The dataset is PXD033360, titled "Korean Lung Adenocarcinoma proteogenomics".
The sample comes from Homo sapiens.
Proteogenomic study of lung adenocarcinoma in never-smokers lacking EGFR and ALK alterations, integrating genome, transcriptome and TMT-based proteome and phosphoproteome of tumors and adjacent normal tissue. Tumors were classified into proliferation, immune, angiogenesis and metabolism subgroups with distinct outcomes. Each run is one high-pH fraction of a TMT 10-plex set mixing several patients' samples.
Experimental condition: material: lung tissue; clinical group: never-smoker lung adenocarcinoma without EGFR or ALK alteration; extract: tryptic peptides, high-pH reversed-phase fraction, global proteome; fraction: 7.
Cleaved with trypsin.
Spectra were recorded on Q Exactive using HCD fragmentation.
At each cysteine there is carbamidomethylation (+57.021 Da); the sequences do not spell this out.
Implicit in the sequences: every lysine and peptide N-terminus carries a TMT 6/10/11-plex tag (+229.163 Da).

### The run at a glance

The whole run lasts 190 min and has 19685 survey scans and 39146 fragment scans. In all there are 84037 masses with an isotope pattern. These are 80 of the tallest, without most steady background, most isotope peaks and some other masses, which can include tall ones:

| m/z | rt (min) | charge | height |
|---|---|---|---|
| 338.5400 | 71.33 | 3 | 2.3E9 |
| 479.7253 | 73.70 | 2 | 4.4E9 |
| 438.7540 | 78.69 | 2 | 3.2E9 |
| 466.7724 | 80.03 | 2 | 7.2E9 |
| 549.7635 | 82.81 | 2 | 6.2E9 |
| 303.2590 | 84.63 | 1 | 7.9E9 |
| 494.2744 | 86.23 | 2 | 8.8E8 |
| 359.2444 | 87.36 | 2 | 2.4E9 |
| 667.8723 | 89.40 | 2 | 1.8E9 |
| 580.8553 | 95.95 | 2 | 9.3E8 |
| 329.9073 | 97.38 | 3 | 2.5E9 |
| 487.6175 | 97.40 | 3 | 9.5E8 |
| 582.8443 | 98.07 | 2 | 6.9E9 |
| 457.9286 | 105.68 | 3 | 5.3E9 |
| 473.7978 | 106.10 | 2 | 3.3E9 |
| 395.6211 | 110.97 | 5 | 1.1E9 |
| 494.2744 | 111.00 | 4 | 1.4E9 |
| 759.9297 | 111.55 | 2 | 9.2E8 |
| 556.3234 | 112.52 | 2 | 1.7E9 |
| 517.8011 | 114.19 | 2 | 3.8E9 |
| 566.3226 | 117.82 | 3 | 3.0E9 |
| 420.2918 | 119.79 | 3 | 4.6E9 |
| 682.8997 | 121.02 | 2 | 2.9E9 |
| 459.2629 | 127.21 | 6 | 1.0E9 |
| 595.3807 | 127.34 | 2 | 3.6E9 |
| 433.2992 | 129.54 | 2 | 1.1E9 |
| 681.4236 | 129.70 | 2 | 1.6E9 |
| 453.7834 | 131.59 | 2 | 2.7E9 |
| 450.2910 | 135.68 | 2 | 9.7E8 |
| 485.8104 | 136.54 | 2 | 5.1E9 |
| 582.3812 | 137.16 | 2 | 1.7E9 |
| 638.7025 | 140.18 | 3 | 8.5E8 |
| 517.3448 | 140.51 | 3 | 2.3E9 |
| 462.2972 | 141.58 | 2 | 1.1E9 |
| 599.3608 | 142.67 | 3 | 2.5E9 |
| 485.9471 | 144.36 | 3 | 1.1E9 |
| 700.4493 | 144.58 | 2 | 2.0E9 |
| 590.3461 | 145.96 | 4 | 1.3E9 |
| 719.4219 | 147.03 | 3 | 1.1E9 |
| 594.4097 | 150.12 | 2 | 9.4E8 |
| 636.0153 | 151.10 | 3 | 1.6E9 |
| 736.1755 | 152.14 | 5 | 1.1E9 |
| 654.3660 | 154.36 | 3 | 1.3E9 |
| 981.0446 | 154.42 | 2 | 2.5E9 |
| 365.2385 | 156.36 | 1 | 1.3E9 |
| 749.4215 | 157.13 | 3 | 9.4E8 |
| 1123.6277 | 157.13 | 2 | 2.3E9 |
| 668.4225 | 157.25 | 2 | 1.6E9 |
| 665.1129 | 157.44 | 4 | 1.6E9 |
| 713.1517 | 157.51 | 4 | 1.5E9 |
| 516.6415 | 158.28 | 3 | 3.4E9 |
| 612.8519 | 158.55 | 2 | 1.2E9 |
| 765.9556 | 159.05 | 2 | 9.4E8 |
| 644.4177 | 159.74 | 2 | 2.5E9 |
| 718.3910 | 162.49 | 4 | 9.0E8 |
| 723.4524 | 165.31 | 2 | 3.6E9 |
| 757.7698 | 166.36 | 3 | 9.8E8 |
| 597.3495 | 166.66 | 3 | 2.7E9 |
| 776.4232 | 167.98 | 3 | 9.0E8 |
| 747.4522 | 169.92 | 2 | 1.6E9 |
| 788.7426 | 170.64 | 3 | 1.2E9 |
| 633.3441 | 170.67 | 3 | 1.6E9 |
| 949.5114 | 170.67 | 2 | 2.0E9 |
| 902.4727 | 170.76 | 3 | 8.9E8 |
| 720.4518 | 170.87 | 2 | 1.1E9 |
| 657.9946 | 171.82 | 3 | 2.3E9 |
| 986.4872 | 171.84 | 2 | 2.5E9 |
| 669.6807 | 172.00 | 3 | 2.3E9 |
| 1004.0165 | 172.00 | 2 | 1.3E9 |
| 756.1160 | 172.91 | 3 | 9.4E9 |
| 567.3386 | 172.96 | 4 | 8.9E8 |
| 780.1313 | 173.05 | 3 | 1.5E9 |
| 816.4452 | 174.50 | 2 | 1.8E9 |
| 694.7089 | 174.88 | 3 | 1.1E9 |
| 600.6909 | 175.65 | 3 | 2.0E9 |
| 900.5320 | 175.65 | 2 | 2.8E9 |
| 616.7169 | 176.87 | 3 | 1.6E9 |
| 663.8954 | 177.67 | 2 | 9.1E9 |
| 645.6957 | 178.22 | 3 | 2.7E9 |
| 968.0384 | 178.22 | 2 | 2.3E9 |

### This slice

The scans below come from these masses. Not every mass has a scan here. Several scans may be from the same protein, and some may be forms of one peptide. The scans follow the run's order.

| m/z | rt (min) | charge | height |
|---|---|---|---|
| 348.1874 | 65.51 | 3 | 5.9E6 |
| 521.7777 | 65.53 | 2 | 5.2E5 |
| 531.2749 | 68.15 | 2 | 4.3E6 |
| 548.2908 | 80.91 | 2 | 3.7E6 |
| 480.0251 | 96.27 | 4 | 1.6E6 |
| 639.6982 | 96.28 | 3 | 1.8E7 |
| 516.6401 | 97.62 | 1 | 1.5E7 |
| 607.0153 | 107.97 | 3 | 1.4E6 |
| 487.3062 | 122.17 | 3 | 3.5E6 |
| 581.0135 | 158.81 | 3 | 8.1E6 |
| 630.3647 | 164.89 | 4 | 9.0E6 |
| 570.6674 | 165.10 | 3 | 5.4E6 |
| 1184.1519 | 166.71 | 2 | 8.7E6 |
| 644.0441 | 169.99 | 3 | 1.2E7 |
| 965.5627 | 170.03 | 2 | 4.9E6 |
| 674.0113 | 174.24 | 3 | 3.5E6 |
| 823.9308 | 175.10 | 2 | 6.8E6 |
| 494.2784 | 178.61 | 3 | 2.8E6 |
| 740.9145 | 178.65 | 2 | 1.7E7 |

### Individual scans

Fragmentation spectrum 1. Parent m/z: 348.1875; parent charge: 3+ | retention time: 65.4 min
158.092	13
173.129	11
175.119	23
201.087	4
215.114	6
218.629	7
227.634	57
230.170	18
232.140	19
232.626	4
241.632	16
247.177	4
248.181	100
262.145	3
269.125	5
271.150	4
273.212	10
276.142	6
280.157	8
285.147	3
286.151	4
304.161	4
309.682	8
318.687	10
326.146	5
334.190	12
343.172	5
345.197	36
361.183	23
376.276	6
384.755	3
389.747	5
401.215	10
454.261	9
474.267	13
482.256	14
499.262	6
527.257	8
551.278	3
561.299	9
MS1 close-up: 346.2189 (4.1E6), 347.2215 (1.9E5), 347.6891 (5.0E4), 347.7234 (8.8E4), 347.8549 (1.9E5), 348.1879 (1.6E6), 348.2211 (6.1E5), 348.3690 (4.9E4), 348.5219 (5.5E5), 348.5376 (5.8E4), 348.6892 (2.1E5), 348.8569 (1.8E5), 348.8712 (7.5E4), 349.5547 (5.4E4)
Annotated peaks:
y1: 175.119
y2: 232.140
y3: 361.183
y4: 474.267
y5: 561.299
b1: 345.197
b2: 482.256
b2^2: 241.632
b3^2: 285.147
y1-17: 158.092
y2-17: 215.114
y3-18: 343.172
b2-18^2: 232.626
b3-18: 551.278
b3-18^2: 276.142
a2: 454.261
cleaved tag: 230.170
Sequence: DHSLEGR
Conf.: 0.99
Protein: Glutaminyl-peptide cyclotransferase (QPCT, Q16769)

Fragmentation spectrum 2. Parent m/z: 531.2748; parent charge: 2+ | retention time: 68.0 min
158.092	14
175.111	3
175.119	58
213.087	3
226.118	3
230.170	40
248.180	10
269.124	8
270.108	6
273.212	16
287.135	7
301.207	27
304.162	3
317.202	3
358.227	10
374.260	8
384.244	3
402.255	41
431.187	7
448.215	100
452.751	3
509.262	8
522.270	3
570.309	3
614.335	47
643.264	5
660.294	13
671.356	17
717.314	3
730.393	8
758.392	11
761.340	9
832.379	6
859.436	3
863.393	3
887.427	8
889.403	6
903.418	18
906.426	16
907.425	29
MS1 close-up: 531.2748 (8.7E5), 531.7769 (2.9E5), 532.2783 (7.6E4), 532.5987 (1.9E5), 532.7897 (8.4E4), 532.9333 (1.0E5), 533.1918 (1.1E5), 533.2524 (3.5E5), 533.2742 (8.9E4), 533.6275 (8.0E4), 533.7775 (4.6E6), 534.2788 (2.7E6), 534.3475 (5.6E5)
Annotated peaks:
y1: 175.119
y2: 304.162
y4: 448.215
y6: 660.294
y7: 761.340
b1: 301.207
b2: 402.255
b4: 614.335
b5: 671.356
b6: 758.392
b7: 887.427
y1-17: 158.092
y2-17: 287.135
y4-17: 431.187
y6-17: 643.264
b2-18: 384.244
a1: 273.212
a2: 374.260
a6: 730.393
a7: 859.436
precursor-18^2: 522.270
int(PD): 213.087
int(PDG): 270.108
cleaved tag: 230.170
Sequence: ATPDGSER
Conf.: 0.98
Protein: Hexokinase-3 (HK3, P52790)

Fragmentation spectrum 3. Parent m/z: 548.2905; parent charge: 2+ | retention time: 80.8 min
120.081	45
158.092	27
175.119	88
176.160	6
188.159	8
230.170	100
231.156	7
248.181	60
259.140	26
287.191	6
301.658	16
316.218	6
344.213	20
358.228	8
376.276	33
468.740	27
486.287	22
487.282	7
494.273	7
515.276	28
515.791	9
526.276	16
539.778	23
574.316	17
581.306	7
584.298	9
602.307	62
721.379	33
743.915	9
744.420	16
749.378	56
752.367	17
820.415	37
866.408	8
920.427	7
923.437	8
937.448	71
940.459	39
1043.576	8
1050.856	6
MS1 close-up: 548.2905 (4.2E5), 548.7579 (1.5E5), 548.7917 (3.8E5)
Annotated peaks:
y1: 175.119
y4: 494.273
y5: 581.306
y7: 752.367
b1: 344.213
b3: 515.276
b4: 602.307
b5: 749.378
b6: 820.415
y1-17: 158.092
y2-17: 259.140
b4-18: 584.298
a1: 316.218
a3: 487.282
a4: 574.316
a5: 721.379
precursor-17^2: 539.778
imm(F): 120.081
cleaved tag: 230.170
Sequence: NGNSFATR
Conf.: 0.99
Protein: Small ribosomal subunit protein eS4, X isoform (RPS4X, P62701) (or a close relative)

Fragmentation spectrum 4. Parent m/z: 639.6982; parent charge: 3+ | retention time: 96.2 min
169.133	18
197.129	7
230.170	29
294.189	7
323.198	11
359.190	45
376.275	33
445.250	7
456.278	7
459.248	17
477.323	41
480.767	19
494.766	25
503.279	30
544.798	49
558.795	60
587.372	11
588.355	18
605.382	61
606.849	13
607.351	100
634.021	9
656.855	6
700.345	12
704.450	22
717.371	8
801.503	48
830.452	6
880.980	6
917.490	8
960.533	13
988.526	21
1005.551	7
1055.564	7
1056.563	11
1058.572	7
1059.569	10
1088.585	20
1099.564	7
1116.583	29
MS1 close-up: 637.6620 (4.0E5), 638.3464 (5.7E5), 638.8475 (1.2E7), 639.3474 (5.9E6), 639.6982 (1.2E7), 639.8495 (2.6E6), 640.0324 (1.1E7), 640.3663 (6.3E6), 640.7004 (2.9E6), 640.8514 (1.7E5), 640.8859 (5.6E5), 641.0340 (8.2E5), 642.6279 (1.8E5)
Annotated peaks:
y1: 376.275
y2: 477.323
y3: 605.382
y4: 704.450
y5: 801.503
b4: 717.371
b4^2: 359.190
b5: 830.452
b6: 917.490
b6^2: 459.248
b7: 988.526
b7^2: 494.766
b8: 1116.583
b8^2: 558.795
b10^2: 656.855
y3-18: 587.372
y3-17: 588.355
y3-18^2: 294.189
b2-17: 456.278
b4-17: 700.345
b8-17: 1099.564
a7: 960.533
a8: 1088.585
precursor-17^3: 634.021
int(PV-28): 169.133
int(PV): 197.129
cleaved tag: 230.170
Sequence: SREDLSAQPVQTK
Conf.: 0.99
Protein: Tight junction protein 1 (TJP1, Q07157)

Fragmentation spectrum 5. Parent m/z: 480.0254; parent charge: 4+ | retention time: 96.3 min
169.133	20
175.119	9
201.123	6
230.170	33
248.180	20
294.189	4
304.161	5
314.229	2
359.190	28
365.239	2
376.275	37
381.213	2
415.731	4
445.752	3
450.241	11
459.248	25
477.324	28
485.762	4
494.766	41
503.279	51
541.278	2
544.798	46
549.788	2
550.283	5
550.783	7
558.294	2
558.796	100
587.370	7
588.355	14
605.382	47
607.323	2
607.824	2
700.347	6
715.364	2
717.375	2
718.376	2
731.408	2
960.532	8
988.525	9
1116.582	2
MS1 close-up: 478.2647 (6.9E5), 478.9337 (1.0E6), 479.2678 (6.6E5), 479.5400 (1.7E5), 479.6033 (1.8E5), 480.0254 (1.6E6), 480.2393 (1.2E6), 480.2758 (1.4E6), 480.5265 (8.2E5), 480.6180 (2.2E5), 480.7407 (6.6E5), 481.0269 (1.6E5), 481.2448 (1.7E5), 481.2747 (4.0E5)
The same neutral mass as scan 4, at another charge and at about the same time. The peaks in common include scan 4's b6^2, b7, b7^2, b8, b8^2, y1, y2 and y3.
Annotated peaks:
y1: 376.275
y2: 477.324
y3: 605.382
b4: 717.375
b4^2: 359.190
b5^2: 415.731
b6^2: 459.248
b7: 988.525
b7^2: 494.766
b8: 1116.582
b8^2: 558.796
b9^2: 607.323
y3-18: 587.370
y3-17: 588.355
y3-18^2: 294.189
b4-17: 700.347
b6-18^2: 450.241
b7-18^2: 485.762
b8-18^2: 549.788
b8-17^2: 550.283
a7: 960.532
int(LS): 201.123
cleaved tag: 230.170
b8-17^2+i: 550.783
b9^2+i: 607.824
Sequence: SREDLSAQPVQTK
Conf.: 0.99
Protein: Tight junction protein 1 (TJP1, Q07157)

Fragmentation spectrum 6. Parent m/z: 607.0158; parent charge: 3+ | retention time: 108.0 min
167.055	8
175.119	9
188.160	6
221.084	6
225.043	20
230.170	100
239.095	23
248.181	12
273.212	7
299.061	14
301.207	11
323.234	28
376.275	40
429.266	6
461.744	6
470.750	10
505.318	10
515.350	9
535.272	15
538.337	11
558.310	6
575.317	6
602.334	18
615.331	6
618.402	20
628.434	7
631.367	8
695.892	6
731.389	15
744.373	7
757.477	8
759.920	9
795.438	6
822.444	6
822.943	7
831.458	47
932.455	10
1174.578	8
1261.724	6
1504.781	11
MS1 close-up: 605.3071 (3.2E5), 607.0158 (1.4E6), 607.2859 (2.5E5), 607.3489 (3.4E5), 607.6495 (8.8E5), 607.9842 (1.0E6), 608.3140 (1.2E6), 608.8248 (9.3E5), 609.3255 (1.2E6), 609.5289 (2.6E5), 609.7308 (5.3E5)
Annotated peaks:
y1: 376.275
y3^2: 323.234
y7^2: 538.337
y9: 1261.724
y9^2: 631.367
y10^2: 695.892
y11^2: 759.920
b1: 301.207
b2: 429.266
b3: 558.310
b4: 615.331
b5: 744.373
b7: 932.455
b9: 1174.578
y2-17: 515.350
y3-17: 628.434
y4-17: 757.477
a1: 273.212
cleaved tag: 230.170
Sequence: AQEGESTLEIRK
Conf.: 0.99
Protein: Transforming acidic coiled-coil-containing protein 2 (TACC2, O95359)

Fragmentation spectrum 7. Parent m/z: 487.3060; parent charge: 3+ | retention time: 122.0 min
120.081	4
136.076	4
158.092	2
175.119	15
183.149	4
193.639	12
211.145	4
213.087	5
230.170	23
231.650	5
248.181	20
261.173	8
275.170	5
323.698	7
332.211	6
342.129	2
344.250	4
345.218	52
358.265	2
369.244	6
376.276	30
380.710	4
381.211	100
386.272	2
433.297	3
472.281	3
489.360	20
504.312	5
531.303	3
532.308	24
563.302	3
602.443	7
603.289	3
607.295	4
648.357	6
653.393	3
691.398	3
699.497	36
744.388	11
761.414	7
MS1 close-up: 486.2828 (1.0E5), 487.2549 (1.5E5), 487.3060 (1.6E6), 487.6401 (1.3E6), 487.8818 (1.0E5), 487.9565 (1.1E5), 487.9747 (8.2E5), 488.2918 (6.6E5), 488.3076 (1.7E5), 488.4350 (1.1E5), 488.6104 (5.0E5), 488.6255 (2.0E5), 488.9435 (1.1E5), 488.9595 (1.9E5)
Annotated peaks:
y1: 376.276
y2: 489.360
y3: 602.443
y4: 699.497
b1: 386.272
b1^2: 193.639
b2^2: 275.170
b3^2: 323.698
b4: 761.414
b4^2: 381.211
y1-18: 358.265
b2-17: 532.308
b4-17: 744.388
int(PL-28): 183.149
int(PL): 211.145
int(PD): 213.087
imm(Y): 136.076
cleaved tag: 230.170
Sequence: RYPDPLIK
Conf.: 0.99
Protein: Small ribosomal subunit protein eS4, X isoform (RPS4X, P62701) (or a close relative)

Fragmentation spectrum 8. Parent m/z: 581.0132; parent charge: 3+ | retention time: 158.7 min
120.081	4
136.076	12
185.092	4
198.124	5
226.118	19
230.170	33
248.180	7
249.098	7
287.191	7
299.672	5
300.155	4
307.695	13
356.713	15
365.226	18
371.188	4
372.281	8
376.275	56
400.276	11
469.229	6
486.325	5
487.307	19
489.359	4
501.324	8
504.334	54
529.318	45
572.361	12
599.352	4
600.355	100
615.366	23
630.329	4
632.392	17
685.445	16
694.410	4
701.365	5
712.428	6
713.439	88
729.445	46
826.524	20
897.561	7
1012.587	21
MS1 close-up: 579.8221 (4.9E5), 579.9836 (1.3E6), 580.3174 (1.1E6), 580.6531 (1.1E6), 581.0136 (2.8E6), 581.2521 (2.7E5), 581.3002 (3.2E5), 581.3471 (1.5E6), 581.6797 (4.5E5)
Annotated peaks:
y1: 376.275
y2: 504.334
y3: 632.392
y4: 729.445
y4^2: 365.226
b1: 287.191
b2: 400.276
b3: 529.318
b4: 600.355
b5: 713.439
b6: 826.524
b7: 897.561
b8: 1012.587
y2-18: 486.325
y2-17: 487.307
y3-17: 615.366
y4-17^2: 356.713
a2: 372.281
a3: 501.324
a4: 572.361
a5: 685.445
int(PQ-28): 198.124
int(PQ): 226.118
int(LAD): 300.155
cleaved tag: 230.170
Sequence: GLEALLADPQQK
Conf.: 0.99
Protein: Nucleolar protein 11 (NOL11, Q9H8H0)

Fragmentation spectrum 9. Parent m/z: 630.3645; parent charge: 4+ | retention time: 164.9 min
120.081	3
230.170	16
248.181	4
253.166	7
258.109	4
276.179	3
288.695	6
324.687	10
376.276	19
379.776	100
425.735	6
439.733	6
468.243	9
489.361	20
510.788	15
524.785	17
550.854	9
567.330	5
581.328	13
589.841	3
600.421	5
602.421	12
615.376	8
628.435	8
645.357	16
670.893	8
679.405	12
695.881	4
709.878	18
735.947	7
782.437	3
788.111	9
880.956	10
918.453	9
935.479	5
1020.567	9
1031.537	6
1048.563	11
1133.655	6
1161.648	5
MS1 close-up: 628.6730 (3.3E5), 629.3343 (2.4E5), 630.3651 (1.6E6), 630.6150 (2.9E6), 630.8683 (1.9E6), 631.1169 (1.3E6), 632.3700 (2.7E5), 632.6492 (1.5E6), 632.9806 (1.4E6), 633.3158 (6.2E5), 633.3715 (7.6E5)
Annotated peaks:
y1: 376.276
y2: 489.361
y4^2: 379.776
y7^2: 550.854
y8^2: 615.376
y9^2: 679.405
y10^2: 735.947
b3^2: 324.687
b5^2: 439.733
b6: 935.479
b6^2: 468.243
b7: 1048.563
b7^2: 524.785
b8: 1161.648
b8^2: 581.328
b9^2: 645.357
b10^2: 709.878
b13^2: 880.956
y3-17: 628.435
y9-17^2: 670.893
b6-17: 918.453
b7-17: 1031.537
a7: 1020.567
a8: 1133.655
int(QE): 258.109
imm(F): 120.081
cleaved tag: 230.170
Sequence: FRDTEGLIQEINDLRLK
Conf.: 0.99
Protein: Liprin-beta-1 (PPFIBP1, Q86W92)

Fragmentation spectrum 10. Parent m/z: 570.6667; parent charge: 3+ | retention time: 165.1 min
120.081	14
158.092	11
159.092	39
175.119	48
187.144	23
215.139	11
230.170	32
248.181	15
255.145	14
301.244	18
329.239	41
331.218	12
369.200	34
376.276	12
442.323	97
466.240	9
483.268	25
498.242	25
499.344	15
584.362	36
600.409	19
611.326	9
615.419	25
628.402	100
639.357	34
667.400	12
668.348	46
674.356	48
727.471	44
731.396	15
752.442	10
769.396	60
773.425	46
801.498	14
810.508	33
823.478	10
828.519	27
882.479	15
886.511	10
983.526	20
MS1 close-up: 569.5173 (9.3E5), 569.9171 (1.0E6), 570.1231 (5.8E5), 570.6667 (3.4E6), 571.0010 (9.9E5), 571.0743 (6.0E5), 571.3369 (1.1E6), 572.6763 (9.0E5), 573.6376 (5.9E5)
Annotated peaks:
y1: 175.119
y3: 369.200
y4: 498.242
y5: 611.326
y6: 668.348
y7: 769.396
y8: 882.479
y9: 983.526
b1: 329.239
b2: 442.323
b3: 628.402
b4: 727.471
b5: 828.519
y1-17: 158.092
b5-18: 810.508
a1: 301.244
a3: 600.409
int(TL-28): 187.144
int(TL): 215.139
imm(W): 159.092
cleaved tag: 230.170
Sequence: VLWVTLTGIEGHR
Conf.: 0.99
Protein: Hexokinase-3 (HK3, P52790)

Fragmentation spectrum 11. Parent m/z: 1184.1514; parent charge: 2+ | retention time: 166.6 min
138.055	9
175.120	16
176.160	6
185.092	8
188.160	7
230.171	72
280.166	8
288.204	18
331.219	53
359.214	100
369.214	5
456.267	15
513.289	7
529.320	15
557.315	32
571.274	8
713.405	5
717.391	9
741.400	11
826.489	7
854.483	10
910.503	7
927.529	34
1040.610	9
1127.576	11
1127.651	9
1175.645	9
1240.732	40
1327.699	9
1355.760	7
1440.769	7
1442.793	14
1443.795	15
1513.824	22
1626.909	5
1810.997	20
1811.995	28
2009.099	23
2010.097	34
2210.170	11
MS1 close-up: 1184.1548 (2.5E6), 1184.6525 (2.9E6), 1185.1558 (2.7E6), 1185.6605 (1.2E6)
Annotated peaks:
y1: 175.120
y2: 288.204
y6: 717.391
y8: 927.529
y9: 1040.610
y10: 1127.651
y11: 1240.732
y12: 1355.760
y13: 1442.793
y14: 1513.824
y15: 1626.909
y17: 1810.997
y19: 2009.099
b1: 359.214
b2: 456.267
b3: 557.315
b5: 741.400
b6: 854.483
b9: 1127.576
b11: 1327.699
y8-17: 910.503
a1: 331.219
a3: 529.320
a5: 713.405
a6: 826.489
precursor-17^2: 1175.645
int(PS): 185.092
int(PSIA): 369.214
int(PSIASD): 571.274
cleaved tag: 230.171
y13+i: 1443.795
y17+i: 1811.995
y19+i: 2010.097
Sequence: EPTPSIASDISLPIATQELR
Conf.: 0.99
Protein: Extended synaptotagmin-2 (ESYT2, A0FGR8)

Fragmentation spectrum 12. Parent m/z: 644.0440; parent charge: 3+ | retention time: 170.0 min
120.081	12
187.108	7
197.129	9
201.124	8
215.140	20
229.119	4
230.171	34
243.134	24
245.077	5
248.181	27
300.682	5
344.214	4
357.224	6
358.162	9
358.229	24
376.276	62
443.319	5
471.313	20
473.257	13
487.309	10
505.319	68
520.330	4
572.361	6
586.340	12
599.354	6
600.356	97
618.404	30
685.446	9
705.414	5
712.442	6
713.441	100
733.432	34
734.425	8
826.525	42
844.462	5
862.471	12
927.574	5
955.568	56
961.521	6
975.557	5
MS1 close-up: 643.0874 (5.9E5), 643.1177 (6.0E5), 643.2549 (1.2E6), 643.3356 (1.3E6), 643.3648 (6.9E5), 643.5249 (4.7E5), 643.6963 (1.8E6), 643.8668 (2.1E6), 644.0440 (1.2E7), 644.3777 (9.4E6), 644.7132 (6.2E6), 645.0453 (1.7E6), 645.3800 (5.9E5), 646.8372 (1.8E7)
Annotated peaks:
y1: 376.276
y2: 505.319
y3: 618.404
y4: 733.432
y5: 862.471
y6: 975.557
b1: 358.229
b2: 471.313
b3: 600.356
b4: 713.441
b5: 826.525
b6: 955.568
y2-18: 487.309
y5-18: 844.462
a2: 443.319
a3: 572.361
a4: 685.446
a6: 927.574
int(DL-28): 201.124
int(IE-28): 215.140
int(DL): 229.119
int(IE): 243.134
int(ED): 245.077
int(LED): 358.162
cleaved tag: 230.171
Sequence: QIEILELEDLEK
Conf.: 0.99
Protein: Nuclear pore complex protein Nup160 (NUP160, Q12769)

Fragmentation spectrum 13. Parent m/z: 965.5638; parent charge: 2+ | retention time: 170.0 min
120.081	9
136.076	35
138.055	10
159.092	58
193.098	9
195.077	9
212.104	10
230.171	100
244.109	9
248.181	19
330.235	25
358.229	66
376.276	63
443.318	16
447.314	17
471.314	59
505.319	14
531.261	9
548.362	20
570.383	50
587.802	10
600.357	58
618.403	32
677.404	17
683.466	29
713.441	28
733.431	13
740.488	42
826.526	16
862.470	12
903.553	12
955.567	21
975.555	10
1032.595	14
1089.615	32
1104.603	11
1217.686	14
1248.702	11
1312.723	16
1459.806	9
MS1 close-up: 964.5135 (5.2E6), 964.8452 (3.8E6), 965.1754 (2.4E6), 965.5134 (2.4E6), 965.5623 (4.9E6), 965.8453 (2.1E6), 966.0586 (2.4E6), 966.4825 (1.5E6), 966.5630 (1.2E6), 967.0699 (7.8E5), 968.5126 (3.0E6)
The same neutral mass as scan 12, at another charge and at about the same time. Recurring here: scan 12's b5, b6, y1, y2, y3, y4, y5 and y6.
Annotated peaks:
y1: 376.276
y2: 505.319
y3: 618.403
y4: 733.431
y5: 862.470
y6: 975.555
y7: 1104.603
y8: 1217.686
y10: 1459.806
b1: 358.229
b2: 471.314
b3: 600.357
b4: 713.441
b5: 826.526
b6: 955.567
b9: 1312.723
a1: 330.235
a2: 443.318
cleaved tag: 230.171
Sequence: QIEILELEDLEK
Conf.: 0.99
Protein: Nuclear pore complex protein Nup160 (NUP160, Q12769)

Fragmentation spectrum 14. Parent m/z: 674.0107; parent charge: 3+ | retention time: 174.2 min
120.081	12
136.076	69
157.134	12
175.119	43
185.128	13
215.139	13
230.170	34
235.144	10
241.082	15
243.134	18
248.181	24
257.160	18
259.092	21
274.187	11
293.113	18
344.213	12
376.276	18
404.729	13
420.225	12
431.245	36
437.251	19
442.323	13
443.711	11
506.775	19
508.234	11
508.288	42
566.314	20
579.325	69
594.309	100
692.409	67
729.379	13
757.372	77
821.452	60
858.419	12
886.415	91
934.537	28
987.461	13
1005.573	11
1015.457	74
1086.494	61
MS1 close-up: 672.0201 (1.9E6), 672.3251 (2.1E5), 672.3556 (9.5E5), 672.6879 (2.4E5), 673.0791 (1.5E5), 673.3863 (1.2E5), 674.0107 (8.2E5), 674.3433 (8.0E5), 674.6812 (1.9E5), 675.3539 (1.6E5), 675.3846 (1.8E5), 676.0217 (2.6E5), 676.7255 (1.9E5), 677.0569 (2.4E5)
Annotated peaks:
y1: 175.119
y2: 274.187
y3: 437.251
y4: 508.288
y5: 579.325
y6: 692.409
y7: 821.452
y8: 934.537
y9: 1005.573
b1: 344.213
b2: 431.245
b3: 594.309
b4: 757.372
b5: 886.415
b6: 1015.457
b7: 1086.494
y2-17: 257.160
y3-17: 420.225
a3: 566.314
a4: 729.379
a5: 858.419
a6: 987.461
int(AL-28): 157.134
int(AL): 185.128
int(LE-28): 215.139
int(EE-18): 241.082
int(LE): 243.134
int(EE): 259.092
int(YE): 293.113
imm(Y): 136.076
cleaved tag: 230.170
Sequence: NSYYEEALELAAYVR
Conf.: 0.99
Protein: Conserved oligomeric Golgi complex subunit 8 (COG8, Q96MW5)

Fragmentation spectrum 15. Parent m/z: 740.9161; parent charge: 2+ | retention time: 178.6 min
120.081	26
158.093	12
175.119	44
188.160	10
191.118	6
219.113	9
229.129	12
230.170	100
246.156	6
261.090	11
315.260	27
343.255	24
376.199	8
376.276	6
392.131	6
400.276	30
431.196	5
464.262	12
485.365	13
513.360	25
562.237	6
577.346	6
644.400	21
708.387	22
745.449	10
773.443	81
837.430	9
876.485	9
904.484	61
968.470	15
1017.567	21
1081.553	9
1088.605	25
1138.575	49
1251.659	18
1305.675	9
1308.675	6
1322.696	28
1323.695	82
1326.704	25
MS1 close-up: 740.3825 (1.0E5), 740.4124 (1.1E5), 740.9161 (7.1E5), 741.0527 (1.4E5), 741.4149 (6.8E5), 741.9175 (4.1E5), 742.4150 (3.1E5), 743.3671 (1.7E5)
Annotated peaks:
y1: 175.119
y2: 246.156
y4: 464.262
y5: 577.346
y6: 708.387
y7: 837.430
y8: 968.470
y9: 1081.553
y10: 1138.575
b1: 343.255
b2: 400.276
b3: 513.360
b4: 644.400
b5: 773.443
b6: 904.484
b7: 1017.567
b8: 1088.605
y1-17: 158.093
y2-17: 229.129
y3-17: 376.199
a1: 315.260
a3: 485.365
a5: 745.449
a6: 876.485
int(AF-28): 191.118
int(AF): 219.113
int(ME): 261.090
int(MEM): 392.131
int(GLME): 431.196
imm(F): 120.081
cleaved tag: 230.170
Sequence: LGLMEMIAFAR
Conf.: 0.99
Protein: Glycerol-3-phosphate dehydrogenase 1-like protein (GPD1L, Q8N335)

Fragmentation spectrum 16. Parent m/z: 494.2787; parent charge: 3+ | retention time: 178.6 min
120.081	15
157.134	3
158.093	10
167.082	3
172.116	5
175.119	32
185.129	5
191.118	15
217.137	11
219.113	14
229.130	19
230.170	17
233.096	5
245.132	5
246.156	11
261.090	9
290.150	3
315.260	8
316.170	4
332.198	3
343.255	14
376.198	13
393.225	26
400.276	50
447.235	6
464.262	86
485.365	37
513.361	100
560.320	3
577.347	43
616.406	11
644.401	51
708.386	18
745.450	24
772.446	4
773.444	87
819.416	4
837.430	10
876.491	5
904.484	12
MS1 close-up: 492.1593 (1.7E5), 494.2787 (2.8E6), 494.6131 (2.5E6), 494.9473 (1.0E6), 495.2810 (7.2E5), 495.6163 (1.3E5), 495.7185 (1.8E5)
The same neutral mass as scan 15, in a different charge state and at about the same time. Recurring here: scan 15's b5, b6, y1, y2, y4, y5, y6 and y7.
Annotated peaks:
y1: 175.119
y2: 246.156
y3: 393.225
y4: 464.262
y5: 577.347
y6: 708.386
y7: 837.430
b1: 343.255
b2: 400.276
b3: 513.361
b4: 644.401
b5: 773.444
b6: 904.484
y1-17: 158.093
y2-17: 229.130
y3-17: 376.198
y4-17: 447.235
y5-17: 560.320
y7-18: 819.416
a1: 315.260
a3: 485.365
a4: 616.406
a5: 745.450
a6: 876.491
int(IA-28): 157.134
int(IA): 185.129
int(AF-28): 191.118
int(LM-28): 217.137
int(AF): 219.113
int(ME-28): 233.096
int(LM): 245.132
int(ME): 261.090
int(AFA): 290.150
int(MIA): 316.170
int(IAF): 332.198
imm(F): 120.081
cleaved tag: 230.170
Sequence: LGLMEMIAFAR
Conf.: 0.99
Protein: Glycerol-3-phosphate dehydrogenase 1-like protein (GPD1L, Q8N335)

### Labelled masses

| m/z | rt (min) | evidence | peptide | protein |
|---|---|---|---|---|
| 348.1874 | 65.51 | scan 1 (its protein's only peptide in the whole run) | DHSLEGR | QPCT (rests on one peptide) |
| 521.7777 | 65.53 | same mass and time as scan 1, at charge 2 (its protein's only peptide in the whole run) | DHSLEGR | QPCT (rests on one peptide) |
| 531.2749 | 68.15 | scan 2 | ATPDGSER | HK3 |
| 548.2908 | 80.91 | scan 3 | NGNSFATR | RPS4X (or a close relative) |
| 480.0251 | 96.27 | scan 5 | SREDLSAQPVQTK | TJP1 |
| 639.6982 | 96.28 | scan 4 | SREDLSAQPVQTK | TJP1 |
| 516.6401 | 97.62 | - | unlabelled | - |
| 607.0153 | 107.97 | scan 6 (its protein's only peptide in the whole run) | AQEGESTLEIRK | TACC2 (rests on one peptide) |
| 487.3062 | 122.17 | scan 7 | RYPDPLIK | RPS4X (or a close relative) |
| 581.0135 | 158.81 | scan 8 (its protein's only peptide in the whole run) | GLEALLADPQQK | NOL11 (rests on one peptide) |
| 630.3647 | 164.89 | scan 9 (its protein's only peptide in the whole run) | FRDTEGLIQEINDLRLK | PPFIBP1 (rests on one peptide) |
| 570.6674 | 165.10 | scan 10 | VLWVTLTGIEGHR | HK3 |
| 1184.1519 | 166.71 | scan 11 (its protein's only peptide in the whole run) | EPTPSIASDISLPIATQELR | ESYT2 (rests on one peptide) |
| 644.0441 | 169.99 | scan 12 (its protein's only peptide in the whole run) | QIEILELEDLEK | NUP160 (rests on one peptide) |
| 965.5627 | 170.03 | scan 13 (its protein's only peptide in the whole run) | QIEILELEDLEK | NUP160 (rests on one peptide) |
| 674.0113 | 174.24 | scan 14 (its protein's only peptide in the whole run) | NSYYEEALELAAYVR | COG8 (rests on one peptide) |
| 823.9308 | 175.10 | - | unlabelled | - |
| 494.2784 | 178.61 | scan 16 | LGLMEMIAFAR | GPD1L |
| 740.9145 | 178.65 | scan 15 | LGLMEMIAFAR | GPD1L |

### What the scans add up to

- Scans 2 and 10: 2 peptides of Hexokinase-3 (HK3, P52790). These scans cover residues 105-117 and 528-535 of its 923 residues.
- Scans 3 and 7: 2 peptides of Small ribosomal subunit protein eS4, X isoform (RPS4X, P62701). These scans cover residues 148-155 and 214-221 of its 263 residues. Each could also come from a close relative.